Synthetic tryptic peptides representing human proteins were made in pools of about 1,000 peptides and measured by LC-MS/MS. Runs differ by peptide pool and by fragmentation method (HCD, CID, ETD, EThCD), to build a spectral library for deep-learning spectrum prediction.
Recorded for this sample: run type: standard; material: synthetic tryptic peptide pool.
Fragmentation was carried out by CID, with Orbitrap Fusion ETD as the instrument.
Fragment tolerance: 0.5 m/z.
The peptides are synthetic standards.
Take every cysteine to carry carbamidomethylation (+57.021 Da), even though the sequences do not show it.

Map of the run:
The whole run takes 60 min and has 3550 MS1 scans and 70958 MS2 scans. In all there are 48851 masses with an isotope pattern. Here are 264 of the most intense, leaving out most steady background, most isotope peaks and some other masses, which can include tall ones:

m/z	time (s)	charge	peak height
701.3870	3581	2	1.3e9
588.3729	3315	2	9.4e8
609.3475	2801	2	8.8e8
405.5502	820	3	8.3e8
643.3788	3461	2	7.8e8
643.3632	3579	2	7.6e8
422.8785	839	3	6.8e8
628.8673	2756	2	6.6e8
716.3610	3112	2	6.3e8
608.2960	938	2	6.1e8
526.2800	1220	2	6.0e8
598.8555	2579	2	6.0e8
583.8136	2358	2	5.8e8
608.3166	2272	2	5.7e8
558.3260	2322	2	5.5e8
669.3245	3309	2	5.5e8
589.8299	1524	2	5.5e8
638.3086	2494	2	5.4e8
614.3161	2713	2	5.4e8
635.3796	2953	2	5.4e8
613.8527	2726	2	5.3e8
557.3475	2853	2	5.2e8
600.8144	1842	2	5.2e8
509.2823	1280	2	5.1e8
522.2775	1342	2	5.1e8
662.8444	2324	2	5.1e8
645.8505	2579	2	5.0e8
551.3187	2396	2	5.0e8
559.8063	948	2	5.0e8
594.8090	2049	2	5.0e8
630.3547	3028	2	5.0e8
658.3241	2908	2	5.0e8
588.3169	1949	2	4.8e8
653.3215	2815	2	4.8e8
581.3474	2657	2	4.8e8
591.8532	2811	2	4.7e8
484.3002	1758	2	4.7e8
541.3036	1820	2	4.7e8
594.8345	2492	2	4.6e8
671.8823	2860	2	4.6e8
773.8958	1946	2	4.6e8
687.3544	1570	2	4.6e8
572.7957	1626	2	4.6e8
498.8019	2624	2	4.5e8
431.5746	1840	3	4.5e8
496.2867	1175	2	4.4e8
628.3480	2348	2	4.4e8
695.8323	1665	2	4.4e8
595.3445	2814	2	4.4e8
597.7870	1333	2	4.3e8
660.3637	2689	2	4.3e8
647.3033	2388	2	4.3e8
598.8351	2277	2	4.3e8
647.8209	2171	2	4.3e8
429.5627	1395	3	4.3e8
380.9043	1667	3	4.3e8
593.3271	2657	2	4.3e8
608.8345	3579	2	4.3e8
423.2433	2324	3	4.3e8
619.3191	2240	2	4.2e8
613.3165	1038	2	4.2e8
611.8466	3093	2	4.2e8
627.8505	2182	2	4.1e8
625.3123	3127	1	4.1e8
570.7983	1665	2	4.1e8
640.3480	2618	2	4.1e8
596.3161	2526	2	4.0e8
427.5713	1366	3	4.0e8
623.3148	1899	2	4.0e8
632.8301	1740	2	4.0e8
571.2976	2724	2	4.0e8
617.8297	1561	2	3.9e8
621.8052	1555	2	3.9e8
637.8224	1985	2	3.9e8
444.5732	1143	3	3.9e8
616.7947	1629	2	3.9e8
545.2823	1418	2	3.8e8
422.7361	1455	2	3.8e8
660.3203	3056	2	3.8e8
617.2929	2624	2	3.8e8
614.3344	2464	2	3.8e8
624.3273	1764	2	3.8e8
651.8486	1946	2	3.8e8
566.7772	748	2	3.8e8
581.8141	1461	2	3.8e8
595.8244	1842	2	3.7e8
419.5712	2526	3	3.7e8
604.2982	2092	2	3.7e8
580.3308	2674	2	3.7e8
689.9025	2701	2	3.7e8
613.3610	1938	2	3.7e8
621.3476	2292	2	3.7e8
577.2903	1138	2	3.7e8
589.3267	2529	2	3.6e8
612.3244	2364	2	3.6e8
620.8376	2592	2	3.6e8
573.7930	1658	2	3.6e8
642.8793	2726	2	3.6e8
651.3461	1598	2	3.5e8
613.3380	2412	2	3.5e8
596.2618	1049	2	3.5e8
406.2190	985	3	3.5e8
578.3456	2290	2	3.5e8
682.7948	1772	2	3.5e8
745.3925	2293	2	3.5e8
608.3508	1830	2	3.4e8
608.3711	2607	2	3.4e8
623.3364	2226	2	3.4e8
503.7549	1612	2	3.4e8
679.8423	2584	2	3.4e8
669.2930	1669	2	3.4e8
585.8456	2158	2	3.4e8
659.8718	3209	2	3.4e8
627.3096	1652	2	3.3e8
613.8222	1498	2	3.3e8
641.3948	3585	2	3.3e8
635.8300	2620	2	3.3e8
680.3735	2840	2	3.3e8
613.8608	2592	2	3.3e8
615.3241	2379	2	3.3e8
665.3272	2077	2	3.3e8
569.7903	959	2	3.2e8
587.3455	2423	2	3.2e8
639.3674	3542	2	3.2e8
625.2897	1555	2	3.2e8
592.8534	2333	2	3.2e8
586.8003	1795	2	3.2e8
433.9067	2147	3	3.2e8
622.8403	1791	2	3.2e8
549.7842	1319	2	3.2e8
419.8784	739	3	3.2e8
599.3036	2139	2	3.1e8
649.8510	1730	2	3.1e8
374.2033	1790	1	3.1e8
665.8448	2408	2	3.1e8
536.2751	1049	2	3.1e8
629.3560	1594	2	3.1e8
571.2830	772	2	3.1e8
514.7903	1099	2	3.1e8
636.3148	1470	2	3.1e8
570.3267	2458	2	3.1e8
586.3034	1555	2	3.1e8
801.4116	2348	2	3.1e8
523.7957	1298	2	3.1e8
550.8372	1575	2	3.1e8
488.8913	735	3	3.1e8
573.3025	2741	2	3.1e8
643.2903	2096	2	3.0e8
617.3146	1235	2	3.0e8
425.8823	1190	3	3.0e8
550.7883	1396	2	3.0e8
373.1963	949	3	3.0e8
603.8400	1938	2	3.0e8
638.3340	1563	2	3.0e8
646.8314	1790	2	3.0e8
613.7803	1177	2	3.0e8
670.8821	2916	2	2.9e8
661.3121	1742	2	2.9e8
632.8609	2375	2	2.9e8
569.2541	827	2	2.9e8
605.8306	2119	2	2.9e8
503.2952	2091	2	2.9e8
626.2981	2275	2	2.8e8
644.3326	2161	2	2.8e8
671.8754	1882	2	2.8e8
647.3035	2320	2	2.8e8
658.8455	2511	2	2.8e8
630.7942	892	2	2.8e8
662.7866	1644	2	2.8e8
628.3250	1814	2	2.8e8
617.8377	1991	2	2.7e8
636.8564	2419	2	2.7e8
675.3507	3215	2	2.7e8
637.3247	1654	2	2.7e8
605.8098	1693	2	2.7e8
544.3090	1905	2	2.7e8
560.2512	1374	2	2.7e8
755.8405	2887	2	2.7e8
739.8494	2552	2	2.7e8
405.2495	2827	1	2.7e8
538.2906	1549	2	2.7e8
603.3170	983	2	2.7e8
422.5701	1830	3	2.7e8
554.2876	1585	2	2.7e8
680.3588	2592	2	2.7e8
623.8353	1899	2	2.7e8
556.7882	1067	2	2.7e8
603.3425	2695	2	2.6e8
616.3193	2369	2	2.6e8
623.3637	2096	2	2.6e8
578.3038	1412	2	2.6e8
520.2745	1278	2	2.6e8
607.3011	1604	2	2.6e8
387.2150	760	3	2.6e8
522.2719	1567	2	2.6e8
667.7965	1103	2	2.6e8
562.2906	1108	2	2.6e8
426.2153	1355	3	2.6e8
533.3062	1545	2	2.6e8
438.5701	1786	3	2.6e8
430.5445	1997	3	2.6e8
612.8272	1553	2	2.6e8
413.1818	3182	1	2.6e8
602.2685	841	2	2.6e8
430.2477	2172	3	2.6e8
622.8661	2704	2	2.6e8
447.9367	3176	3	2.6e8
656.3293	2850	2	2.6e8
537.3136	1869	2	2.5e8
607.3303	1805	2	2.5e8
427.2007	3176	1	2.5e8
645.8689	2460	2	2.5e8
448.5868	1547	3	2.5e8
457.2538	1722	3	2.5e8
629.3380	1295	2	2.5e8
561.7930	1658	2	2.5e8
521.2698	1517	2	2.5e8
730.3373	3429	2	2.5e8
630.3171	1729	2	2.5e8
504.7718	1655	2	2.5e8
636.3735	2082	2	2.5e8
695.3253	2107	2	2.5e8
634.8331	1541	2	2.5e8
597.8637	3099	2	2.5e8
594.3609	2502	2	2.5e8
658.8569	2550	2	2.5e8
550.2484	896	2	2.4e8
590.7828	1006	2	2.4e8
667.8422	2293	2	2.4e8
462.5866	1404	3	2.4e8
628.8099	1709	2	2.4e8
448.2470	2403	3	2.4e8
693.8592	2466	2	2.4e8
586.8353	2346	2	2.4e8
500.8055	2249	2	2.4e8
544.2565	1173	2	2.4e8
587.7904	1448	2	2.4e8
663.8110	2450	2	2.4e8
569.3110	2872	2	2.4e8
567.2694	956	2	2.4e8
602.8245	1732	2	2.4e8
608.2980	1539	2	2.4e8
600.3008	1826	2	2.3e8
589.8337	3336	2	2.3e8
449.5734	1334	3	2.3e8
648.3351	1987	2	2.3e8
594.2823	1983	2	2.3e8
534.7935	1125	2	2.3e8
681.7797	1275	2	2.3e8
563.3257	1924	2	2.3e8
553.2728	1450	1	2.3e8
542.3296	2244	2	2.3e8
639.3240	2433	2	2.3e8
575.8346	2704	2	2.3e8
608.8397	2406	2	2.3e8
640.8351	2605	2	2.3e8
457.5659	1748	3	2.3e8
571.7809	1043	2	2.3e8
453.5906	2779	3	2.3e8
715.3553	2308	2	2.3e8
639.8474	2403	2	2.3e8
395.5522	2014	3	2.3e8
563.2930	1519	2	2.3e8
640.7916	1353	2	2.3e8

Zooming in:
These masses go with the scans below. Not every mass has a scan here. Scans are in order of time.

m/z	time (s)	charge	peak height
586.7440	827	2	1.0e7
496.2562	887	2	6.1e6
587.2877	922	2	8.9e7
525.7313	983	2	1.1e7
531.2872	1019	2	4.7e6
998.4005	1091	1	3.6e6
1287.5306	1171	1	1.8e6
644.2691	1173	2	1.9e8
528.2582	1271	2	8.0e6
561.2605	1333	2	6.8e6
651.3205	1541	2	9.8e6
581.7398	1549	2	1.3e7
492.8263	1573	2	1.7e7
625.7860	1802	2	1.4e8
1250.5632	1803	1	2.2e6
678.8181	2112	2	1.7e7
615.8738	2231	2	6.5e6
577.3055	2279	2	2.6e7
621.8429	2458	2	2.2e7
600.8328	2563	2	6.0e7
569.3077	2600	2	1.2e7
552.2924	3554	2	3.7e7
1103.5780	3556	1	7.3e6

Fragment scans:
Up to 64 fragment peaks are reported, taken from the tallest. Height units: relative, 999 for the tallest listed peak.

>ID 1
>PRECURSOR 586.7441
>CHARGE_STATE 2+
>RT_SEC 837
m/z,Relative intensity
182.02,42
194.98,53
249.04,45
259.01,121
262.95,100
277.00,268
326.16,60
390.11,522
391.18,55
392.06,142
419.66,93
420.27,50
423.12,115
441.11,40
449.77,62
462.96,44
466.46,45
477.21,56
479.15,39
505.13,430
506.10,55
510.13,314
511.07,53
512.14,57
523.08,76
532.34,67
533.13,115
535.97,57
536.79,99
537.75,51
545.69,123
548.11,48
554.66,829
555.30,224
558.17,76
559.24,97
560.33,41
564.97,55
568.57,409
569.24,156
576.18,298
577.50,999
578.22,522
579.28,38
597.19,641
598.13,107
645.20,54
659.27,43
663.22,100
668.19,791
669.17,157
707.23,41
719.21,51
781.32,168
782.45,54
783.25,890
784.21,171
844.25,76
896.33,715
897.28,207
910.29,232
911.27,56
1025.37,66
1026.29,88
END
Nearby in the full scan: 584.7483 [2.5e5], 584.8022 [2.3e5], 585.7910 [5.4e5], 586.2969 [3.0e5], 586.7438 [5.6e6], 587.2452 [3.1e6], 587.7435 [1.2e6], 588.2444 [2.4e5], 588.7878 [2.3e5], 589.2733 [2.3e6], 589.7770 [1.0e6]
ID: EM(+15.99)WISSFEQ (0.85) or EM(+15.99)IWSSFEQ (0.05)
The peaks leave doubt about the order of one residue pair.
Peak annotations under the best match: 249.04 a2, 259.01 b2-H2O or y2-NH3, 277.00 b2, 423.12 y3, 462.96 b3, 510.13 y4, 511.07 y4 iso1, 558.17 b4-H2O, 576.18 b4, 577.50 precursor-H2O++, 597.19 y5, 598.13 y5 iso1, 645.20 b5-H2O, 663.22 b5, 896.33 y7, 1025.37 y8-H2O, 1026.29 b8

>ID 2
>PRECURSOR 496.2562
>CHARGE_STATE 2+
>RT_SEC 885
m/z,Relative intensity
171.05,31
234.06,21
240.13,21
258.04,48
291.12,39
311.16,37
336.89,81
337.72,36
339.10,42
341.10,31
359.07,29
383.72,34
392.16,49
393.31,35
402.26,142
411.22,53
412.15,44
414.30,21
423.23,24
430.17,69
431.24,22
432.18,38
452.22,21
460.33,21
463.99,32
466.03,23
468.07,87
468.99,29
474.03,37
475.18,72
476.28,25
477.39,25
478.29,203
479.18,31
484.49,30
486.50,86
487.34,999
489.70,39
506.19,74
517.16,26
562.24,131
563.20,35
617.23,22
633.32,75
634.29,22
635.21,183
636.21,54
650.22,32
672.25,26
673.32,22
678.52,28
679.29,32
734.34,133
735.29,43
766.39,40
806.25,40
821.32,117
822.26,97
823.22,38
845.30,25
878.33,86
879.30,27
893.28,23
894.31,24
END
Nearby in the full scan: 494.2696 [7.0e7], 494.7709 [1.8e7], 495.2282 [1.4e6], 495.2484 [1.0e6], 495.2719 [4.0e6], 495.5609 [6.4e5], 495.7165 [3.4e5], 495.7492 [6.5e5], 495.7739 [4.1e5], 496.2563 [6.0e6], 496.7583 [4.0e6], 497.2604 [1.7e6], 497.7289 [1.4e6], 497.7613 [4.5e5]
ID: LGSVENTSGK (0.99)
Peak annotations: 171.05 b2, 240.13 b3-H2O, 258.04 b3, 291.12 y3, 339.10 b4-H2O, 392.16 y4, 402.26 y8-H2O++, 468.07 b5-H2O, 468.99 b5-H2O iso1, 487.34 precursor-H2O++, 506.19 y5, 617.23 y6-H2O, 635.21 y6, 636.21 y6 iso1, 734.34 y7, 735.29 y7 iso1, 821.32 y8, 845.30 b9, 878.33 y9, 879.30 y9 iso1

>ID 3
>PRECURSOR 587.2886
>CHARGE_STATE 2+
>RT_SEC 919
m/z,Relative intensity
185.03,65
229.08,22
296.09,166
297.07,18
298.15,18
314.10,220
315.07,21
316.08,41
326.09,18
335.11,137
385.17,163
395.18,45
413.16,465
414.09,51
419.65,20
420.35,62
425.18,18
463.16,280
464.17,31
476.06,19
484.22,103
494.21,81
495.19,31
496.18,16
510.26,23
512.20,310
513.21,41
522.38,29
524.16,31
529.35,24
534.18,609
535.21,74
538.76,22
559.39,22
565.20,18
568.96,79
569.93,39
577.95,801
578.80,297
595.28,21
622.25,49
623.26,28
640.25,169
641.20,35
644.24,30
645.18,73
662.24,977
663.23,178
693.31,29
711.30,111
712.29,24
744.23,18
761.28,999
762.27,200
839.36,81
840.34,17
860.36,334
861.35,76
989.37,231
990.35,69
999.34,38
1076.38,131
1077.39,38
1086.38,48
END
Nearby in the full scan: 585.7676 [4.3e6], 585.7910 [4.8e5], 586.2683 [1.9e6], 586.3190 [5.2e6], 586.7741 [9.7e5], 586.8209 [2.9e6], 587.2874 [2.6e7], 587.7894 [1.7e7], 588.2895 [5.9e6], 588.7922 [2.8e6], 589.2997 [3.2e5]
ID: PSEVVQAQCR (0.99)
Peak annotations: 185.03 b2, 296.09 b3-H2O, 314.10 b3, 335.11 y2, 385.17 a4, 395.18 b4-H2O, 413.16 b4, 414.09 b4 iso1, 463.16 y3, 464.17 y3 iso1, 484.22 a5, 494.21 b5-H2O, 512.20 b5, 513.21 b5 iso1, 534.18 y4, 535.21 y4 iso1, 538.76 y9++, 577.95 precursor-H2O++, 622.25 b6-H2O, 640.25 b6, 641.20 b6 iso1, 644.24 y5-H2O, 645.18 y5-NH3, 662.24 y5, 663.23 y5 iso1, 693.31 b7-H2O, 711.30 b7, 712.29 b7 iso1, 761.28 y6, 762.27 y6 iso1, 839.36 b8, 840.34 b8 iso1, 860.36 y7, 861.35 y7 iso1, 989.37 y8, 990.35 y8 iso1, 999.34 b9, 1076.38 y9, 1077.39 y9 iso1

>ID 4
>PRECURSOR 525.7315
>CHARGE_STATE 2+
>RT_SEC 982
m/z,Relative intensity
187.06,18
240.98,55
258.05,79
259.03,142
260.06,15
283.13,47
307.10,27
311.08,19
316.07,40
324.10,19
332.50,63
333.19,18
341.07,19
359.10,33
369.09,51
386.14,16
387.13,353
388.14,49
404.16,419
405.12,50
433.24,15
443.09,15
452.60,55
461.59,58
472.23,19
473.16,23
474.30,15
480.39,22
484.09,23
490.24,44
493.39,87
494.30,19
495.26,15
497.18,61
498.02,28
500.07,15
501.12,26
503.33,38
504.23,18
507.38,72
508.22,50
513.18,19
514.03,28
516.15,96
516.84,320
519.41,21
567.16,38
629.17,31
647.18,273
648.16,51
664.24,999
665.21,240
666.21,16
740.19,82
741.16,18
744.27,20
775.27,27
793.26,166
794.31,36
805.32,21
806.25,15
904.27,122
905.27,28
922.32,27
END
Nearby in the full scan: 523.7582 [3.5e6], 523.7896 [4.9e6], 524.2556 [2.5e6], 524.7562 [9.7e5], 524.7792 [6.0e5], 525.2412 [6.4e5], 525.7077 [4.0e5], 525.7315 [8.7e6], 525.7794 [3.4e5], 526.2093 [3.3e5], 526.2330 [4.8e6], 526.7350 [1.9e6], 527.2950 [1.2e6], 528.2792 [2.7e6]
ID: AGEEPYPCK (0.99)
Peak annotations: 258.05 b3, 307.10 y2, 359.10 a4, 369.09 b4-H2O, 387.13 b4, 388.14 b4 iso1, 404.16 y3, 405.12 y3 iso1, 484.09 b5, 490.24 y8++, 516.84 precursor-H2O++, 567.16 y4, 629.17 b6-H2O, 647.18 b6, 648.16 b6 iso1, 664.24 y5, 665.21 y5 iso1, 744.27 b7, 775.27 y6-H2O, 793.26 y6, 794.31 y6 iso1, 904.27 b8, 922.32 y7

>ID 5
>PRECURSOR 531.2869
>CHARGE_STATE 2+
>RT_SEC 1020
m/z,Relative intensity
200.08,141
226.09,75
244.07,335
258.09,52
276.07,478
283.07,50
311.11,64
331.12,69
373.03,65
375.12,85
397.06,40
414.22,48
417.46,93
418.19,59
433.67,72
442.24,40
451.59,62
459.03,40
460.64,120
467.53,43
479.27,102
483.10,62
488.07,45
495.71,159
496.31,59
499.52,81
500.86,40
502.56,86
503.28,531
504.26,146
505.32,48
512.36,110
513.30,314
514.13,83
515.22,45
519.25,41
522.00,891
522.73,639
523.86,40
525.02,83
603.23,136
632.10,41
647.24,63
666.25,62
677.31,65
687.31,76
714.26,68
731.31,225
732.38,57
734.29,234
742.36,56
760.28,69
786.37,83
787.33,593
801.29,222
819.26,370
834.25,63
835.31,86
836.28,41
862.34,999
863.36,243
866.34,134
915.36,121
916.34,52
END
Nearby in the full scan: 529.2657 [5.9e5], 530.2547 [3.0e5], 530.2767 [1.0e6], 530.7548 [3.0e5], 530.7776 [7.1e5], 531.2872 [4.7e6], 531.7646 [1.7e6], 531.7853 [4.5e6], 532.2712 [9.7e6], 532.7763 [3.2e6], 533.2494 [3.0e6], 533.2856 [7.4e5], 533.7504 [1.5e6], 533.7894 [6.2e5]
ID: AKMQVEVEK (0.99)
Peak annotations: 200.08 b2, 258.09 y2-H2O, 276.07 y2, 331.12 b3, 375.12 y3, 459.03 b4, 495.71 y8++, 522.00 precursor-H2O++, 603.23 y5, 687.31 b6, 714.26 y6-NH3, 731.31 y6, 732.38 y6 iso1, 786.37 b7, 862.34 y7, 863.36 y7 iso1, 915.36 b8, 916.34 b8 iso1

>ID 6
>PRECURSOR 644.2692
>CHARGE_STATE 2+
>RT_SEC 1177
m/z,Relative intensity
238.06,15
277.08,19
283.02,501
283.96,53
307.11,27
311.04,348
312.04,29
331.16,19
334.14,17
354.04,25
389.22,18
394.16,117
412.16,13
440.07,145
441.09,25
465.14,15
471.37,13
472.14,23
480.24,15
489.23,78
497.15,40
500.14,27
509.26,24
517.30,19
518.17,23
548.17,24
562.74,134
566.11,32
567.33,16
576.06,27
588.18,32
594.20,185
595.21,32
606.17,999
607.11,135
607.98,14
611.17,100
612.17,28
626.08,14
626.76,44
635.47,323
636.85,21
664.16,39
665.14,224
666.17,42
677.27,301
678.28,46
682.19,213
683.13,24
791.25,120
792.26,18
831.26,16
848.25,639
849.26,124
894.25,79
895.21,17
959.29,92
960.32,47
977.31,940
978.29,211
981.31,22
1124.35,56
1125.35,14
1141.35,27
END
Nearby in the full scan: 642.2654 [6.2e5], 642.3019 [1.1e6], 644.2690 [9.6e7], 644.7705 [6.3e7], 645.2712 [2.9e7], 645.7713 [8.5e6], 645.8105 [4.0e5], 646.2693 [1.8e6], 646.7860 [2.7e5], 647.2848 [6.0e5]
ID: YFEGNAPDSCK (0.99)
Peak annotations: 283.02 a2, 307.11 y2, 311.04 b2, 394.16 y3, 440.07 b3, 441.09 b3 iso1, 489.23 y9++, 497.15 b4, 509.26 y4, 562.74 y10++, 588.18 y5-H2O, 594.20 b5-NH3, 595.21 b5-NH3 iso1, 606.17 y5, 607.11 y5 iso1, 611.17 b5, 612.17 b5 iso1, 635.47 precursor-H2O++, 664.16 b6-H2O, 665.14 b6-NH3, 666.17 b6-NH3 iso1, 677.27 y6, 678.28 y6 iso1, 682.19 b6, 683.13 b6 iso1, 791.25 y7, 792.26 y7 iso1, 848.25 y8, 849.26 y8 iso1, 894.25 b8, 895.21 b8 iso1, 959.29 y9-H2O, 977.31 y9, 978.29 y9 iso1, 981.31 b9, 1141.35 b10

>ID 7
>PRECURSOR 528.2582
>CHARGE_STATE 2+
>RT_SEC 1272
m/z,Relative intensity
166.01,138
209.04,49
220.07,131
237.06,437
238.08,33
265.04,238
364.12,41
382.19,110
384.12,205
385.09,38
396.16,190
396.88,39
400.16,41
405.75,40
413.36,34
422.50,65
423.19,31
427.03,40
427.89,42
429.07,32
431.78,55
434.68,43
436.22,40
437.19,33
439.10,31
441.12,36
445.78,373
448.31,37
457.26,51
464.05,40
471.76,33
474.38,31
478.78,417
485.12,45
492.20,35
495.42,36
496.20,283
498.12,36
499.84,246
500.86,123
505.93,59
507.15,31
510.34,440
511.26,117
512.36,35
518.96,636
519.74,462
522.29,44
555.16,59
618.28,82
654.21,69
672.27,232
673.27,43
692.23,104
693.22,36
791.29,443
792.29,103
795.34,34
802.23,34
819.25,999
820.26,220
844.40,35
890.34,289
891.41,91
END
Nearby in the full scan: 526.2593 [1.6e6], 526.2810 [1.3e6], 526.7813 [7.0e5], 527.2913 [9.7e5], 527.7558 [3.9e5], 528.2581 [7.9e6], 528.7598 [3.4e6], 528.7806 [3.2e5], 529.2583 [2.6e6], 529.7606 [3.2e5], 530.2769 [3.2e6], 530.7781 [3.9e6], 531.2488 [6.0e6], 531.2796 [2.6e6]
ID: VHFGNHVVM(+15.99) (0.99)
Peak annotations: 166.01 y1, 209.04 a2, 220.07 b2-NH3, 237.06 b2, 265.04 y2, 364.12 y3, 384.12 b3, 385.09 b3 iso1, 396.16 b7++, 423.19 b4-H2O, 441.12 b4, 445.78 b8++, 478.78 y8++, 518.96 precursor-H2O++, 555.16 b5, 654.21 y6-H2O, 672.27 y6, 673.27 y6 iso1, 692.23 b6, 693.22 b6 iso1, 791.29 b7, 792.29 b7 iso1, 802.23 y7-NH3, 819.25 y7, 820.26 y7 iso1, 890.34 b8, 891.41 b8 iso1

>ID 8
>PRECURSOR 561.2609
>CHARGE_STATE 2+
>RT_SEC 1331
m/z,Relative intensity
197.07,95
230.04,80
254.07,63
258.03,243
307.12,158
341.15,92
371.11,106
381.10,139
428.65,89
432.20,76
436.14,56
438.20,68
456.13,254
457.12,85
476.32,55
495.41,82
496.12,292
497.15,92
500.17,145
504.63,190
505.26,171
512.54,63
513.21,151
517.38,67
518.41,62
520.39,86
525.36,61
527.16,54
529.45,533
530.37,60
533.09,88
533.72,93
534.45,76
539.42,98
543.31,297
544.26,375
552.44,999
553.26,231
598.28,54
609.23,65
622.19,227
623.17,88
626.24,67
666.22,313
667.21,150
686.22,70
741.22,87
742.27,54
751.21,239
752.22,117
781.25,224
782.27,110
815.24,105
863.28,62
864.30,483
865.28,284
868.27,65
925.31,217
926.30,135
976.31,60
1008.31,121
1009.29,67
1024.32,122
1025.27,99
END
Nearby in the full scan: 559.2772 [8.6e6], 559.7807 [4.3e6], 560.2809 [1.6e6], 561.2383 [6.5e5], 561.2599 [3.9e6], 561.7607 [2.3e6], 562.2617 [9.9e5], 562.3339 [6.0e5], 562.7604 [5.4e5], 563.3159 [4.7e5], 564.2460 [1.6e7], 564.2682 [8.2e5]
ID: not identified

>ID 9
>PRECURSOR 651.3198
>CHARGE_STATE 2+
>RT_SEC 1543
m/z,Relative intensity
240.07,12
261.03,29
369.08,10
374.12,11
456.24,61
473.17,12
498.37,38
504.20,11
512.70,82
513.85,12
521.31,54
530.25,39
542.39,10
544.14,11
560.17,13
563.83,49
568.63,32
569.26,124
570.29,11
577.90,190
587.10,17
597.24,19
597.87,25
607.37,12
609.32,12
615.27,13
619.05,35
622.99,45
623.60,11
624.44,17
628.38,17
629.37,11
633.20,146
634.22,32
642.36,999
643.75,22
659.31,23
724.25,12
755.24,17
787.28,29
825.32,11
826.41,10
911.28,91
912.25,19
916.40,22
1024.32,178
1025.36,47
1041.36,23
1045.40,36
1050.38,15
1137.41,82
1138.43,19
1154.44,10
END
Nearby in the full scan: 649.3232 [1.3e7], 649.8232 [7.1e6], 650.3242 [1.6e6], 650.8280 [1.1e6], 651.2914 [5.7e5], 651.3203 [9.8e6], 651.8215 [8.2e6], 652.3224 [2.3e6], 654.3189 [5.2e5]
ID: QQEEQERLLE (0.99)
Peak annotations: 261.03 y2, 374.12 y3, 512.70 b8-NH3++ or b8-H2O++, 521.31 b8++, 530.25 y4, 569.26 b9-NH3++ or b9-H2O++, 577.90 b9++, 642.36 precursor-H2O++, 659.31 y5, 787.28 y6, 911.28 b7-NH3, 912.25 b7-NH3 iso1, 916.40 y7, 1024.32 b8-NH3, 1025.36 b8-NH3 iso1, 1041.36 b8, 1045.40 y8, 1137.41 b9-NH3, 1138.43 b9-NH3 iso1, 1154.44 b9

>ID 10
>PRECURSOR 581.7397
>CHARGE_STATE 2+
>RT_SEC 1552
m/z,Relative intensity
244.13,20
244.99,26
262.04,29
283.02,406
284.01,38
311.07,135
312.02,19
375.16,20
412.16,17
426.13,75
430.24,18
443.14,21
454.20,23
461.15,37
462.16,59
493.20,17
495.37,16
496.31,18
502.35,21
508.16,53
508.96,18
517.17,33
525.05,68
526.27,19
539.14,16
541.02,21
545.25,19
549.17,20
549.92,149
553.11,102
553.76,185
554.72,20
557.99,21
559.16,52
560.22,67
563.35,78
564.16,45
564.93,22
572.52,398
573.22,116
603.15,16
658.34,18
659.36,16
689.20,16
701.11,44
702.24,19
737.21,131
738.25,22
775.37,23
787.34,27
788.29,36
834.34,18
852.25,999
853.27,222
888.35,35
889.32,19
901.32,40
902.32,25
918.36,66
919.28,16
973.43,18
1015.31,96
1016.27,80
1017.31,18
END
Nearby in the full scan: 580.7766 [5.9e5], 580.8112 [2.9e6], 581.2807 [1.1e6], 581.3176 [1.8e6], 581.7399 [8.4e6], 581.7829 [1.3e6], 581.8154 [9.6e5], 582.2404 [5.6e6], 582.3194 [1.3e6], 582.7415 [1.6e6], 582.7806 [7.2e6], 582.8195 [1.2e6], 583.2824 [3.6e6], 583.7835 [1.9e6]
ID: FYDCDSLDK (0.99)
Peak annotations: 244.13 y2-H2O, 244.99 y2-NH3, 262.04 y2, 283.02 a2, 311.07 b2, 375.16 y3, 426.13 b3, 462.16 y4, 508.16 y8++, 559.16 y5-H2O, 560.22 y5-NH3, 572.52 precursor-H2O++, 701.11 b5, 702.24 b5 iso1, 737.21 y6, 738.25 y6 iso1, 788.29 b6, 852.25 y7, 853.27 y7 iso1, 901.32 b7, 902.32 b7 iso1, 1015.31 y8

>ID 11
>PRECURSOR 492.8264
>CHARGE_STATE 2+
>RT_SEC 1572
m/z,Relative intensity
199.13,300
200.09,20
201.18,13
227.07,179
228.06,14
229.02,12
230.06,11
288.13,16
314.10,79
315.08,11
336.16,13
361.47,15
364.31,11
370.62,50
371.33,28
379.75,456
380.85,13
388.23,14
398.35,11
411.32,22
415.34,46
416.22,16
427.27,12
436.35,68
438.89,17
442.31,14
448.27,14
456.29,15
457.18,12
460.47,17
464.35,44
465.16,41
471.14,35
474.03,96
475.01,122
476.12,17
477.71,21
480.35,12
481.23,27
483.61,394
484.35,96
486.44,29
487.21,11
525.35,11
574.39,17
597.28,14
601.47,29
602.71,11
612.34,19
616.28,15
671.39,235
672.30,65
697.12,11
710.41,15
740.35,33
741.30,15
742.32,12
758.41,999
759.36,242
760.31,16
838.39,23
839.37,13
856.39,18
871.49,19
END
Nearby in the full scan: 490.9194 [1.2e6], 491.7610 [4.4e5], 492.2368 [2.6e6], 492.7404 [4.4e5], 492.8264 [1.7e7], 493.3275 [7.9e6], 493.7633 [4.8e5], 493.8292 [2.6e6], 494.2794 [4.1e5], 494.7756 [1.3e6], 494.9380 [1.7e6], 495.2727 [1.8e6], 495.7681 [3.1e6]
ID: LISPSVLKK (0.99)
Peak annotations: 199.13 a2, 227.07 b2, 314.10 b3, 370.62 y7-H2O++, 379.75 y7++, 411.32 b4, 436.35 y8++, 481.23 b5-NH3, 483.61 precursor-H2O++, 671.39 y6, 672.30 y6 iso1, 740.35 y7-H2O, 741.30 y7-H2O iso1, 758.41 y7, 759.36 y7 iso1, 838.39 b8, 839.37 b8 iso1

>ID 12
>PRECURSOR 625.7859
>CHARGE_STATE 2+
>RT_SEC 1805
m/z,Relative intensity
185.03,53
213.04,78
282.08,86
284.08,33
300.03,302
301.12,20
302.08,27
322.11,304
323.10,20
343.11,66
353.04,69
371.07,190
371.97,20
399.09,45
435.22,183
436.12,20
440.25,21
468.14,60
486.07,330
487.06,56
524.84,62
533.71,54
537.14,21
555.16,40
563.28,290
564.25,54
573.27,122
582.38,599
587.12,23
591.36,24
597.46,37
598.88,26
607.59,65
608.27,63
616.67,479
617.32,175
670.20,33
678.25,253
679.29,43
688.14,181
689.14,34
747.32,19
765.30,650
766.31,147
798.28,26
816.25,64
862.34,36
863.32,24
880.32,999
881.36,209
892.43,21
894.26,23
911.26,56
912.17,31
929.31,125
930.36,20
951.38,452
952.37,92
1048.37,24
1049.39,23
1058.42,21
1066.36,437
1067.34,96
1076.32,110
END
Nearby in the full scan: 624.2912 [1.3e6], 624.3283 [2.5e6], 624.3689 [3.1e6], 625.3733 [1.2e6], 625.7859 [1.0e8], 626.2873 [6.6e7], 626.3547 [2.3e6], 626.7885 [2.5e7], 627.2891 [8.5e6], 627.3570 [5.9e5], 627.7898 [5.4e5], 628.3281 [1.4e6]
ID: SPDADSDQLFR (0.99)
Peak annotations: 185.03 b2, 282.08 b3-H2O, 300.03 b3, 322.11 y2, 343.11 a4, 353.04 b4-H2O, 371.07 b4, 371.97 b4 iso1, 435.22 y3, 436.12 y3 iso1, 468.14 b5-H2O, 486.07 b5, 487.06 b5 iso1, 533.71 y9++, 555.16 b6-H2O, 563.28 y4, 564.25 y4 iso1, 573.27 b6 or y10-H2O++, 582.38 y10++, 616.67 precursor-H2O++, 670.20 b7-H2O, 678.25 y5, 679.29 y5 iso1, 688.14 b7, 689.14 b7 iso1, 747.32 y6-H2O, 765.30 y6, 766.31 y6 iso1, 798.28 b8-H2O, 816.25 b8, 862.34 y7-H2O, 880.32 y7, 881.36 y7 iso1, 911.26 b9-H2O, 912.17 b9-H2O iso1, 929.31 b9, 930.36 b9 iso1, 951.38 y8, 952.37 y8 iso1, 1058.42 b10-H2O, 1066.36 y9, 1067.34 y9 iso1, 1076.32 b10

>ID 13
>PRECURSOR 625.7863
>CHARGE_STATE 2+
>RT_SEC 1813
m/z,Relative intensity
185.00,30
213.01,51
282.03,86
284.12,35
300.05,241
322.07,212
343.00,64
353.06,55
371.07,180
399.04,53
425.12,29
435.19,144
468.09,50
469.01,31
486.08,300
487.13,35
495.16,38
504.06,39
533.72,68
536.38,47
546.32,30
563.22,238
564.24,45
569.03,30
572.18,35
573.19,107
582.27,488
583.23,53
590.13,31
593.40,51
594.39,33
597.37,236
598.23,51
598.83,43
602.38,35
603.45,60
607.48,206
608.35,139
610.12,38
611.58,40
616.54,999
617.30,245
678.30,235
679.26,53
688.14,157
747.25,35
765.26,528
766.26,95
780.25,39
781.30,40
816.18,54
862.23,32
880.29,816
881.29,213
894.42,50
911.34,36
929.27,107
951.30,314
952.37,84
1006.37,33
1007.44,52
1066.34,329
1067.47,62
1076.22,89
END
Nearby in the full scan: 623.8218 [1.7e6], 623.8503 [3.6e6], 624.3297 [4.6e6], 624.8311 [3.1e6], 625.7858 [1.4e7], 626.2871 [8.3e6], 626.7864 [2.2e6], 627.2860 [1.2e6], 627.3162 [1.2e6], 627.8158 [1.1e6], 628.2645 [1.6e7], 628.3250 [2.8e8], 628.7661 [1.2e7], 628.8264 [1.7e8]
The same precursor as scan 12 and at about the same time. Recurring here: that scan's y4, y5, y6, y7, y8, y9, y9++ and y10++.
ID: SPDADSDQLFR (0.99)
Peak annotations: 185.00 b2, 282.03 b3-H2O, 300.05 b3, 322.07 y2, 343.00 a4, 353.06 b4-H2O, 371.07 b4, 435.19 y3, 468.09 b5-H2O, 486.08 b5, 487.13 b5 iso1, 533.72 y9++, 563.22 y4, 564.24 y4 iso1, 573.19 b6, 582.27 y10++, 616.54 precursor-H2O++, 678.30 y5, 679.26 y5 iso1, 688.14 b7, 747.25 y6-H2O, 765.26 y6, 766.26 y6 iso1, 816.18 b8, 862.23 y7-H2O, 880.29 y7, 881.29 y7 iso1, 911.34 b9-H2O, 929.27 b9, 951.30 y8, 952.37 y8 iso1, 1066.34 y9, 1067.47 y9 iso1, 1076.22 b10

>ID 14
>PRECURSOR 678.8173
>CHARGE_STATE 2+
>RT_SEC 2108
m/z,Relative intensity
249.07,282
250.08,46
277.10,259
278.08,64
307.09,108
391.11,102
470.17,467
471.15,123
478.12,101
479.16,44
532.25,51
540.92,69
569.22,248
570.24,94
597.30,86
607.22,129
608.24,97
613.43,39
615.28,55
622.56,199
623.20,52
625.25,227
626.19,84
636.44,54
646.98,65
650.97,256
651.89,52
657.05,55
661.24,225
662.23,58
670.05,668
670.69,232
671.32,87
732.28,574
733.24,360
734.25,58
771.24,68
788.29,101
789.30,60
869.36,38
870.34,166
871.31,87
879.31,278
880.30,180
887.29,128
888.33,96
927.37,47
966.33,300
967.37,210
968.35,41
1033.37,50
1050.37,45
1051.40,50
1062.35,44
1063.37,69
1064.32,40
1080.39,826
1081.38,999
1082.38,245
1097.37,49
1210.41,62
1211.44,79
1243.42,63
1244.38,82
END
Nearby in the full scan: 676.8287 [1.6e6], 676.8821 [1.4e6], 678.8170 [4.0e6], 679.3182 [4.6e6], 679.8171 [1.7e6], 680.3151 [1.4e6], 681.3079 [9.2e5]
ID: IYNSFYVYCK (0.99)
Peak annotations: 249.07 a2, 277.10 b2, 307.09 y2, 391.11 b3, 470.17 y3, 471.15 y3 iso1, 478.12 b4, 479.16 b4 iso1, 540.92 y8++, 569.22 y4, 570.24 y4 iso1, 597.30 a5, 607.22 b5-H2O, 622.56 y9++, 625.25 b5, 626.19 b5 iso1, 670.05 precursor-H2O++, 732.28 y5, 771.24 b6-NH3, 788.29 b6, 789.30 b6 iso1, 869.36 b7-H2O, 870.34 b7-NH3, 871.31 b7-NH3 iso1, 879.31 y6, 880.30 y6 iso1, 887.29 b7, 966.33 y7, 967.37 y7 iso1, 1033.37 b8-NH3, 1050.37 b8, 1062.35 y8-H2O, 1063.37 y8-NH3, 1064.32 y8-NH3 iso1, 1080.39 y8, 1210.41 b9, 1243.42 y9

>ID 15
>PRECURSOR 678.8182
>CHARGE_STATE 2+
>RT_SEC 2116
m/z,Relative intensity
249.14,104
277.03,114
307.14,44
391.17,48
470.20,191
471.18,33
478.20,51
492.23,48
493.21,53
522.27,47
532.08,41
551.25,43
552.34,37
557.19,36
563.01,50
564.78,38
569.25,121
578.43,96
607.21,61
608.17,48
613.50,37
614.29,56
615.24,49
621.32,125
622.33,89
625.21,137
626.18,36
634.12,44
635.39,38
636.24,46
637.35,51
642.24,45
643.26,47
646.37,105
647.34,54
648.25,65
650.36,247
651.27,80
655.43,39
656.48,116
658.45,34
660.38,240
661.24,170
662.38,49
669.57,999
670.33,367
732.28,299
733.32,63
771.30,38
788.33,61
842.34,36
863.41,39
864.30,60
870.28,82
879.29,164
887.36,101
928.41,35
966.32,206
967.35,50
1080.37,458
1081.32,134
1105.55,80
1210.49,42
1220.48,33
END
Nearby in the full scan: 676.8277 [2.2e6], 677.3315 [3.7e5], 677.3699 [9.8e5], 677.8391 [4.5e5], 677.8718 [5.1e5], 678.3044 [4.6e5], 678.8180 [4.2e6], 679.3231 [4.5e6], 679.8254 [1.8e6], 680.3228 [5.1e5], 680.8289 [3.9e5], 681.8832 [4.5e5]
The same precursor as scan 14 and at about the same time. Shared peaks include scan 14's b9, y2, y3, y4, y5, y6, y7 and y8.
ID: IYNSFYVYCK (0.99)
Peak annotations: 249.14 a2, 277.03 b2, 307.14 y2, 391.17 b3, 470.20 y3, 471.18 y3 iso1, 478.20 b4, 551.25 y4-H2O, 569.25 y4, 607.21 b5-H2O, 625.21 b5, 626.18 b5 iso1, 669.57 precursor-H2O++, 732.28 y5, 733.32 y5 iso1, 771.30 b6-NH3, 788.33 b6, 870.28 b7-NH3, 879.29 y6, 887.36 b7, 966.32 y7, 967.35 y7 iso1, 1080.37 y8, 1081.32 y8 iso1, 1210.49 b9

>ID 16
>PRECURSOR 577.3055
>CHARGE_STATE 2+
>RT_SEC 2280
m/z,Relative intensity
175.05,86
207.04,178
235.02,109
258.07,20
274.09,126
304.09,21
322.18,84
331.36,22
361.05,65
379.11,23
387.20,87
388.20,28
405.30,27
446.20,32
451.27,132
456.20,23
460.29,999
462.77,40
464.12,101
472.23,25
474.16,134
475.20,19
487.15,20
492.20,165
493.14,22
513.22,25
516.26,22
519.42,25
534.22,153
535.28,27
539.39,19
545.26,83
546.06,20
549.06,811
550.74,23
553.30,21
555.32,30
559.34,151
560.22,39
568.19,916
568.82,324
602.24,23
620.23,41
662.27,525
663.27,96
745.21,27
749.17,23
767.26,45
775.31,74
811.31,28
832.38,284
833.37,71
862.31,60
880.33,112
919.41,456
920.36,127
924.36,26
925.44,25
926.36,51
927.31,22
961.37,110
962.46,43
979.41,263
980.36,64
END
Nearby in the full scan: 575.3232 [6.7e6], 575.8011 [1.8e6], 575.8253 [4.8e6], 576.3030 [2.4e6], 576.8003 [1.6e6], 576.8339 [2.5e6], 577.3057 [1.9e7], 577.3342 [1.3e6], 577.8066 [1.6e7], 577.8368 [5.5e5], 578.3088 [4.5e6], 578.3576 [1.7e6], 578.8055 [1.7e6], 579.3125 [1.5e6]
ID: SFSGIQM(+15.99)LVR (0.99)
Peak annotations: 175.05 y1, 207.04 a2, 235.02 b2, 274.09 y2, 304.09 b3-H2O, 322.18 b3, 361.05 b4-H2O, 379.11 b4, 387.20 y3, 451.27 y8-H2O++, 460.29 y8++, 474.16 b5-H2O, 475.20 b5-H2O iso1, 492.20 b5, 493.14 b5 iso1, 516.26 y4-H2O, 534.22 y4, 535.28 y4 iso1, 568.19 precursor-H2O++, 602.24 b6-H2O, 620.23 b6, 662.27 y5, 663.27 y5 iso1, 749.17 b7-H2O, 767.26 b7, 775.31 y6, 832.38 y7, 833.37 y7 iso1, 862.31 b8-H2O, 880.33 b8, 919.41 y8, 920.36 y8 iso1, 961.37 b9-H2O, 979.41 b9, 980.36 b9 iso1

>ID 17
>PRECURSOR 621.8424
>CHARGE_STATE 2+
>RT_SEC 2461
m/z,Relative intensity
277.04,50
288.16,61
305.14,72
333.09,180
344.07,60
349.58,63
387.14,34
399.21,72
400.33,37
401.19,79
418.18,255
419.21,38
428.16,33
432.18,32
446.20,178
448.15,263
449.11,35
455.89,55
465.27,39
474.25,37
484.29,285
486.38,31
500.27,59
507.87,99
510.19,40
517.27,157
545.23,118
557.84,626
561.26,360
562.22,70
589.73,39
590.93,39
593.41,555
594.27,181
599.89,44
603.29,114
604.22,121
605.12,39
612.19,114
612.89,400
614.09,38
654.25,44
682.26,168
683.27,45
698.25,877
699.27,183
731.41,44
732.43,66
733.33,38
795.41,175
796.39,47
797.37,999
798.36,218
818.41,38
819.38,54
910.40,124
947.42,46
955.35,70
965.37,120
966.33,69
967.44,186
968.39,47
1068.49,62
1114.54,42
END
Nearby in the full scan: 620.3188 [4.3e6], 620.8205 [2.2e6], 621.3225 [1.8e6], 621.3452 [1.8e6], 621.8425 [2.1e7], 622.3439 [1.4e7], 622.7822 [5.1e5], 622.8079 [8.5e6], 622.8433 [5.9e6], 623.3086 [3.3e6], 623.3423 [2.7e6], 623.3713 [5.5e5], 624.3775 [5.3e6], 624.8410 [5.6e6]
ID: GAFGIVHLCLR (0.99)
Peak annotations: 288.16 y2, 305.14 a4, 333.09 b4, 349.58 y5++, 399.21 y6++, 418.18 a5, 428.16 b5-H2O, 446.20 b5, 448.15 y3, 449.11 y3 iso1, 484.29 y8++, 517.27 a6, 545.23 b6, 557.84 y9++, 561.26 y4, 562.22 y4 iso1, 593.41 y10++, 612.89 precursor-H2O++, 654.25 a7, 682.26 b7, 683.27 b7 iso1, 698.25 y5, 699.27 y5 iso1, 795.41 b8, 796.39 b8 iso1, 797.37 y6, 798.36 y6 iso1, 910.40 y7, 955.35 b9, 967.44 y8, 968.39 y8 iso1, 1068.49 b10, 1114.54 y9

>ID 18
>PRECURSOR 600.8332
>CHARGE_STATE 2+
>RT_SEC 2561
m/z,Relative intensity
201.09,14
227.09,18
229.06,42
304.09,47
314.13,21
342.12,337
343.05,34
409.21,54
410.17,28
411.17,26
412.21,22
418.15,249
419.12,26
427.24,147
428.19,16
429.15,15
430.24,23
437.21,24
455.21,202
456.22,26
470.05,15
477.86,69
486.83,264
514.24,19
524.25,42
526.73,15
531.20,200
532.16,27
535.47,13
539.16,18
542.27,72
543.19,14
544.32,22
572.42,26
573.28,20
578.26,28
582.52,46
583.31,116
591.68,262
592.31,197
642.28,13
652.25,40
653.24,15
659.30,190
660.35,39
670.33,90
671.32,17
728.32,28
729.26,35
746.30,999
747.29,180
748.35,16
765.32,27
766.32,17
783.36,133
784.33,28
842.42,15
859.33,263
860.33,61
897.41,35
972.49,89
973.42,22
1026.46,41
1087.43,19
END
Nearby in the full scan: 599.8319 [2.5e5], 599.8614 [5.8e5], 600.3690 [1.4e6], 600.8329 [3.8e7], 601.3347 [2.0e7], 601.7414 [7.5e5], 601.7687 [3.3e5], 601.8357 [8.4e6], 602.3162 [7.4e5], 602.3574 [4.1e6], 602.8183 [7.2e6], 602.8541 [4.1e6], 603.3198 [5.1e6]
ID: LDLLSQLNER (0.99)
Peak annotations: 201.09 a2, 229.06 b2, 304.09 y2, 314.13 a3, 342.12 b3, 418.15 y3, 419.12 y3 iso1, 427.24 a4, 430.24 y7++, 437.21 b4-H2O, 455.21 b4, 456.22 b4 iso1, 486.83 y8++, 524.25 b5-H2O, 531.20 y4, 532.16 y4 iso1, 542.27 b5, 543.19 b5 iso1, 544.32 y9++, 591.68 precursor-H2O++, 652.25 b6-H2O, 659.30 y5, 660.35 y5 iso1, 670.33 b6, 671.32 b6 iso1, 728.32 y6-H2O, 729.26 y6-NH3, 746.30 y6, 747.29 y6 iso1, 765.32 b7-H2O, 783.36 b7, 784.33 b7 iso1, 859.33 y7, 860.33 y7 iso1, 897.41 b8, 972.49 y8, 973.42 y8 iso1, 1026.46 b9

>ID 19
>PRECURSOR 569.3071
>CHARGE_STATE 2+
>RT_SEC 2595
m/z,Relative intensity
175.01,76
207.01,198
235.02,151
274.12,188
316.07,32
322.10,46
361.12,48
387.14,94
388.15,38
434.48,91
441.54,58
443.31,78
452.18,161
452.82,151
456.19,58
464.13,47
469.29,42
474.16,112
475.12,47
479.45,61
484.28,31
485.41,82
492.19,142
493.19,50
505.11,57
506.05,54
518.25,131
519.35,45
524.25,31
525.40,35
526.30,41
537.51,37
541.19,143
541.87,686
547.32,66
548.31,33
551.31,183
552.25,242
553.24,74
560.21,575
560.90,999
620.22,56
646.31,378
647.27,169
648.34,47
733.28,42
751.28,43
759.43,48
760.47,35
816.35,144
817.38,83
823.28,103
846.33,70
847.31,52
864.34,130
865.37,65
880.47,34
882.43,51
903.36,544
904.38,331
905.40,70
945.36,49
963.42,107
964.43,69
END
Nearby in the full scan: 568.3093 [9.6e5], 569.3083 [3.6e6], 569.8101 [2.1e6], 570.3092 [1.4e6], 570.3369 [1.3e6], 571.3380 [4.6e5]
Against scan 16, the neutral mass is about 16.00 Da lighter. The peaks in common include that scan's b2, b3, b5, b6, y1, y2 and y3. Shifted by that mass: scan 16's b7 to 751.28, b8 to 864.34, b9 to 963.42, y4 to 518.25, y5 to 646.31.
ID: SFSGIQMLVR (0.99)
Peak annotations: 175.01 y1, 207.01 a2, 235.02 b2, 274.12 y2, 322.10 b3, 361.12 b4-H2O, 387.14 y3, 452.18 y8++, 464.13 a5, 474.16 b5-H2O, 475.12 b5-H2O iso1, 492.19 b5, 493.19 b5 iso1, 518.25 y4, 519.35 y4 iso1, 560.21 precursor-H2O++, 620.22 b6, 646.31 y5, 647.27 y5 iso1, 733.28 b7-H2O, 751.28 b7, 759.43 y6, 816.35 y7, 817.38 y7 iso1, 846.33 b8-H2O, 864.34 b8, 865.37 b8 iso1, 903.36 y8, 904.38 y8 iso1, 945.36 b9-H2O, 963.42 b9, 964.43 b9 iso1

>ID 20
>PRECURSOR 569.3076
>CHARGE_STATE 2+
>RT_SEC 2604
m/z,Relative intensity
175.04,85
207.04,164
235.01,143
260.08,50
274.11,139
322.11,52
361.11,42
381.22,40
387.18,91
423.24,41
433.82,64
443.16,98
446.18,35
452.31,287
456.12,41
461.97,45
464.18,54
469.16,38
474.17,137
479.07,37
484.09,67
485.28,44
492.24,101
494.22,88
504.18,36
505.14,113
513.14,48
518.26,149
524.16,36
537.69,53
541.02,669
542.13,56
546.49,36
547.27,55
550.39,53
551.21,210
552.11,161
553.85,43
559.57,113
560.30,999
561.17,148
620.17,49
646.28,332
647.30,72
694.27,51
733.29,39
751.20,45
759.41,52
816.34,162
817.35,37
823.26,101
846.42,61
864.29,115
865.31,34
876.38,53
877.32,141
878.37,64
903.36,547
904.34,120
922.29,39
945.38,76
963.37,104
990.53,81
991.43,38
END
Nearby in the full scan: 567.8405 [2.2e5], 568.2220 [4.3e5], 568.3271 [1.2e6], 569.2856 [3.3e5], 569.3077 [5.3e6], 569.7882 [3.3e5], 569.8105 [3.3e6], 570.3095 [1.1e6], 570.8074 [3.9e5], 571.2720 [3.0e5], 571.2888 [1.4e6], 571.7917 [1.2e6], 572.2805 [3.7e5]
Same precursor as scan 19 and at about the same time. Recurring here: scan 19's y2, y3, y4, y5, y6, y7, y8 and y8++.
ID: SFSGIQMLVR (0.99)
Peak annotations: 175.04 y1, 207.04 a2, 235.01 b2, 274.11 y2, 322.11 b3, 361.11 b4-H2O, 387.18 y3, 443.16 y8-H2O++, 452.31 y8++, 464.18 a5, 474.17 b5-H2O, 492.24 b5, 518.26 y4, 560.30 precursor-H2O++, 620.17 b6, 646.28 y5, 647.30 y5 iso1, 733.29 b7-H2O, 751.20 b7, 759.41 y6, 816.34 y7, 817.35 y7 iso1, 846.42 b8-H2O, 864.29 b8, 865.31 b8 iso1, 903.36 y8, 904.34 y8 iso1, 945.38 b9-H2O, 963.37 b9

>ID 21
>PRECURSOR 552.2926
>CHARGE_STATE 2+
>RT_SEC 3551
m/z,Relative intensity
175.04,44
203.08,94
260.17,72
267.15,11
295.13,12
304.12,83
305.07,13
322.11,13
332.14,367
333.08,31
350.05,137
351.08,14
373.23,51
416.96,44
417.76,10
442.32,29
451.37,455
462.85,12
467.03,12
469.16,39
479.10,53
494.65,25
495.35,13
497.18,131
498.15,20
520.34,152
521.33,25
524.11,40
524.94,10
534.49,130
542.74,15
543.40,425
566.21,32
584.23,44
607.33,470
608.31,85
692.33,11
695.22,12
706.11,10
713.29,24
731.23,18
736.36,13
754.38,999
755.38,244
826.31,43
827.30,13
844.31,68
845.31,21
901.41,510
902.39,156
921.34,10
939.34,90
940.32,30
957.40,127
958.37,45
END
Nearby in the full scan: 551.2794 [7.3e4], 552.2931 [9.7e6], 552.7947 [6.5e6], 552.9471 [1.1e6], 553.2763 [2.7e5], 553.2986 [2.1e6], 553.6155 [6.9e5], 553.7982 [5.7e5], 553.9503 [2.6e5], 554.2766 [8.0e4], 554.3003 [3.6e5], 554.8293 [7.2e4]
ID: DSFFSFLLK (0.99)
Peak annotations: 175.04 a2, 203.08 b2, 260.17 y2, 304.12 y5++, 332.14 b3-H2O, 350.05 b3, 351.08 b3 iso1, 373.23 y3, 442.32 y7-H2O++, 451.37 y7++, 469.16 a4, 479.10 b4-H2O, 494.65 y8++, 497.18 b4, 498.15 b4 iso1, 520.34 y4, 521.33 y4 iso1, 543.40 precursor-H2O++, 566.21 b5-H2O, 584.23 b5, 607.33 y5, 608.31 y5 iso1, 713.29 b6-H2O, 731.23 b6, 754.38 y6, 755.38 y6 iso1, 826.31 b7-H2O, 827.30 b7-H2O iso1, 844.31 b7, 845.31 b7 iso1, 901.41 y7, 902.39 y7 iso1, 939.34 b8-H2O, 940.32 b8-H2O iso1, 957.40 b8, 958.37 b8 iso1

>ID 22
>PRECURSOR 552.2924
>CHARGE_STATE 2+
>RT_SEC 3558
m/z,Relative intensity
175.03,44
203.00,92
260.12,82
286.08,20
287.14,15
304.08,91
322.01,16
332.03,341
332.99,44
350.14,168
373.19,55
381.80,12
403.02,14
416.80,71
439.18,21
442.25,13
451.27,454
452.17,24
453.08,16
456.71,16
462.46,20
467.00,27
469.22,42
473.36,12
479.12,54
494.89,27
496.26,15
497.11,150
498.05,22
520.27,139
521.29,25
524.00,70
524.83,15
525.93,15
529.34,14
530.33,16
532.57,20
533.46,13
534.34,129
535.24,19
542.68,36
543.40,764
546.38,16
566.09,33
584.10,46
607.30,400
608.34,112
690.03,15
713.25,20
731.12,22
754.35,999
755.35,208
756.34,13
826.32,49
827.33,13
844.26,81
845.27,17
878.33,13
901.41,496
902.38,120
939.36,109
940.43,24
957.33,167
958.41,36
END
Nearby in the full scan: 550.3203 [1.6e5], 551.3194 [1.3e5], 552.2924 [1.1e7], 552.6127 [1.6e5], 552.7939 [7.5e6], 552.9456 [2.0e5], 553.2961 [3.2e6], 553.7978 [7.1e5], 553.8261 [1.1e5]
The same precursor as scan 21 and at about the same time. Recurring here: that scan's y3, y4, y5, y5++, y6, y7, y7++ and y8++.
ID: DSFFSFLLK (0.99)
Peak annotations: 175.03 a2, 203.00 b2, 260.12 y2, 304.08 y5++, 332.03 b3-H2O, 350.14 b3, 373.19 y3, 451.27 y7++, 469.22 a4, 479.12 b4-H2O, 494.89 y8++, 497.11 b4, 498.05 b4 iso1, 520.27 y4, 521.29 y4 iso1, 543.40 precursor-H2O++, 566.09 b5-H2O, 584.10 b5, 607.30 y5, 608.34 y5 iso1, 713.25 b6-H2O, 731.12 b6, 754.35 y6, 755.35 y6 iso1, 826.32 b7-H2O, 827.33 b7-H2O iso1, 844.26 b7, 845.27 b7 iso1, 901.41 y7, 902.38 y7 iso1, 939.36 b8-H2O, 940.43 b8-H2O iso1, 957.33 b8, 958.41 b8 iso1

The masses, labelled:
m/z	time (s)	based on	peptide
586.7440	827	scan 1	EM(+15.99)WISSFEQ
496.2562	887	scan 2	LGSVENTSGK
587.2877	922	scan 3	PSEVVQAQCR
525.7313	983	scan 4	AGEEPYPCK
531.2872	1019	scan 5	AKMQVEVEK
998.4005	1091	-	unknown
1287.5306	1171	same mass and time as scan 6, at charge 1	YFEGNAPDSCK
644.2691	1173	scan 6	YFEGNAPDSCK
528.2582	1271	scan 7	VHFGNHVVM(+15.99)
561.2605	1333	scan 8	unknown
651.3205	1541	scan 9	QQEEQERLLE
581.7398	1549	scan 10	FYDCDSLDK
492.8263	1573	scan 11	LISPSVLKK
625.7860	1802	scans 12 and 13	SPDADSDQLFR
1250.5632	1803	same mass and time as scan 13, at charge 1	SPDADSDQLFR
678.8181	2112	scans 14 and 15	IYNSFYVYCK
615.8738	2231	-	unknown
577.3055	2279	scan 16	SFSGIQM(+15.99)LVR
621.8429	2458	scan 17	GAFGIVHLCLR
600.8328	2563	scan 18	LDLLSQLNER
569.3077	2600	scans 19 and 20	SFSGIQMLVR
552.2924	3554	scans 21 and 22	DSFFSFLLK
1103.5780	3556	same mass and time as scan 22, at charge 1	DSFFSFLLK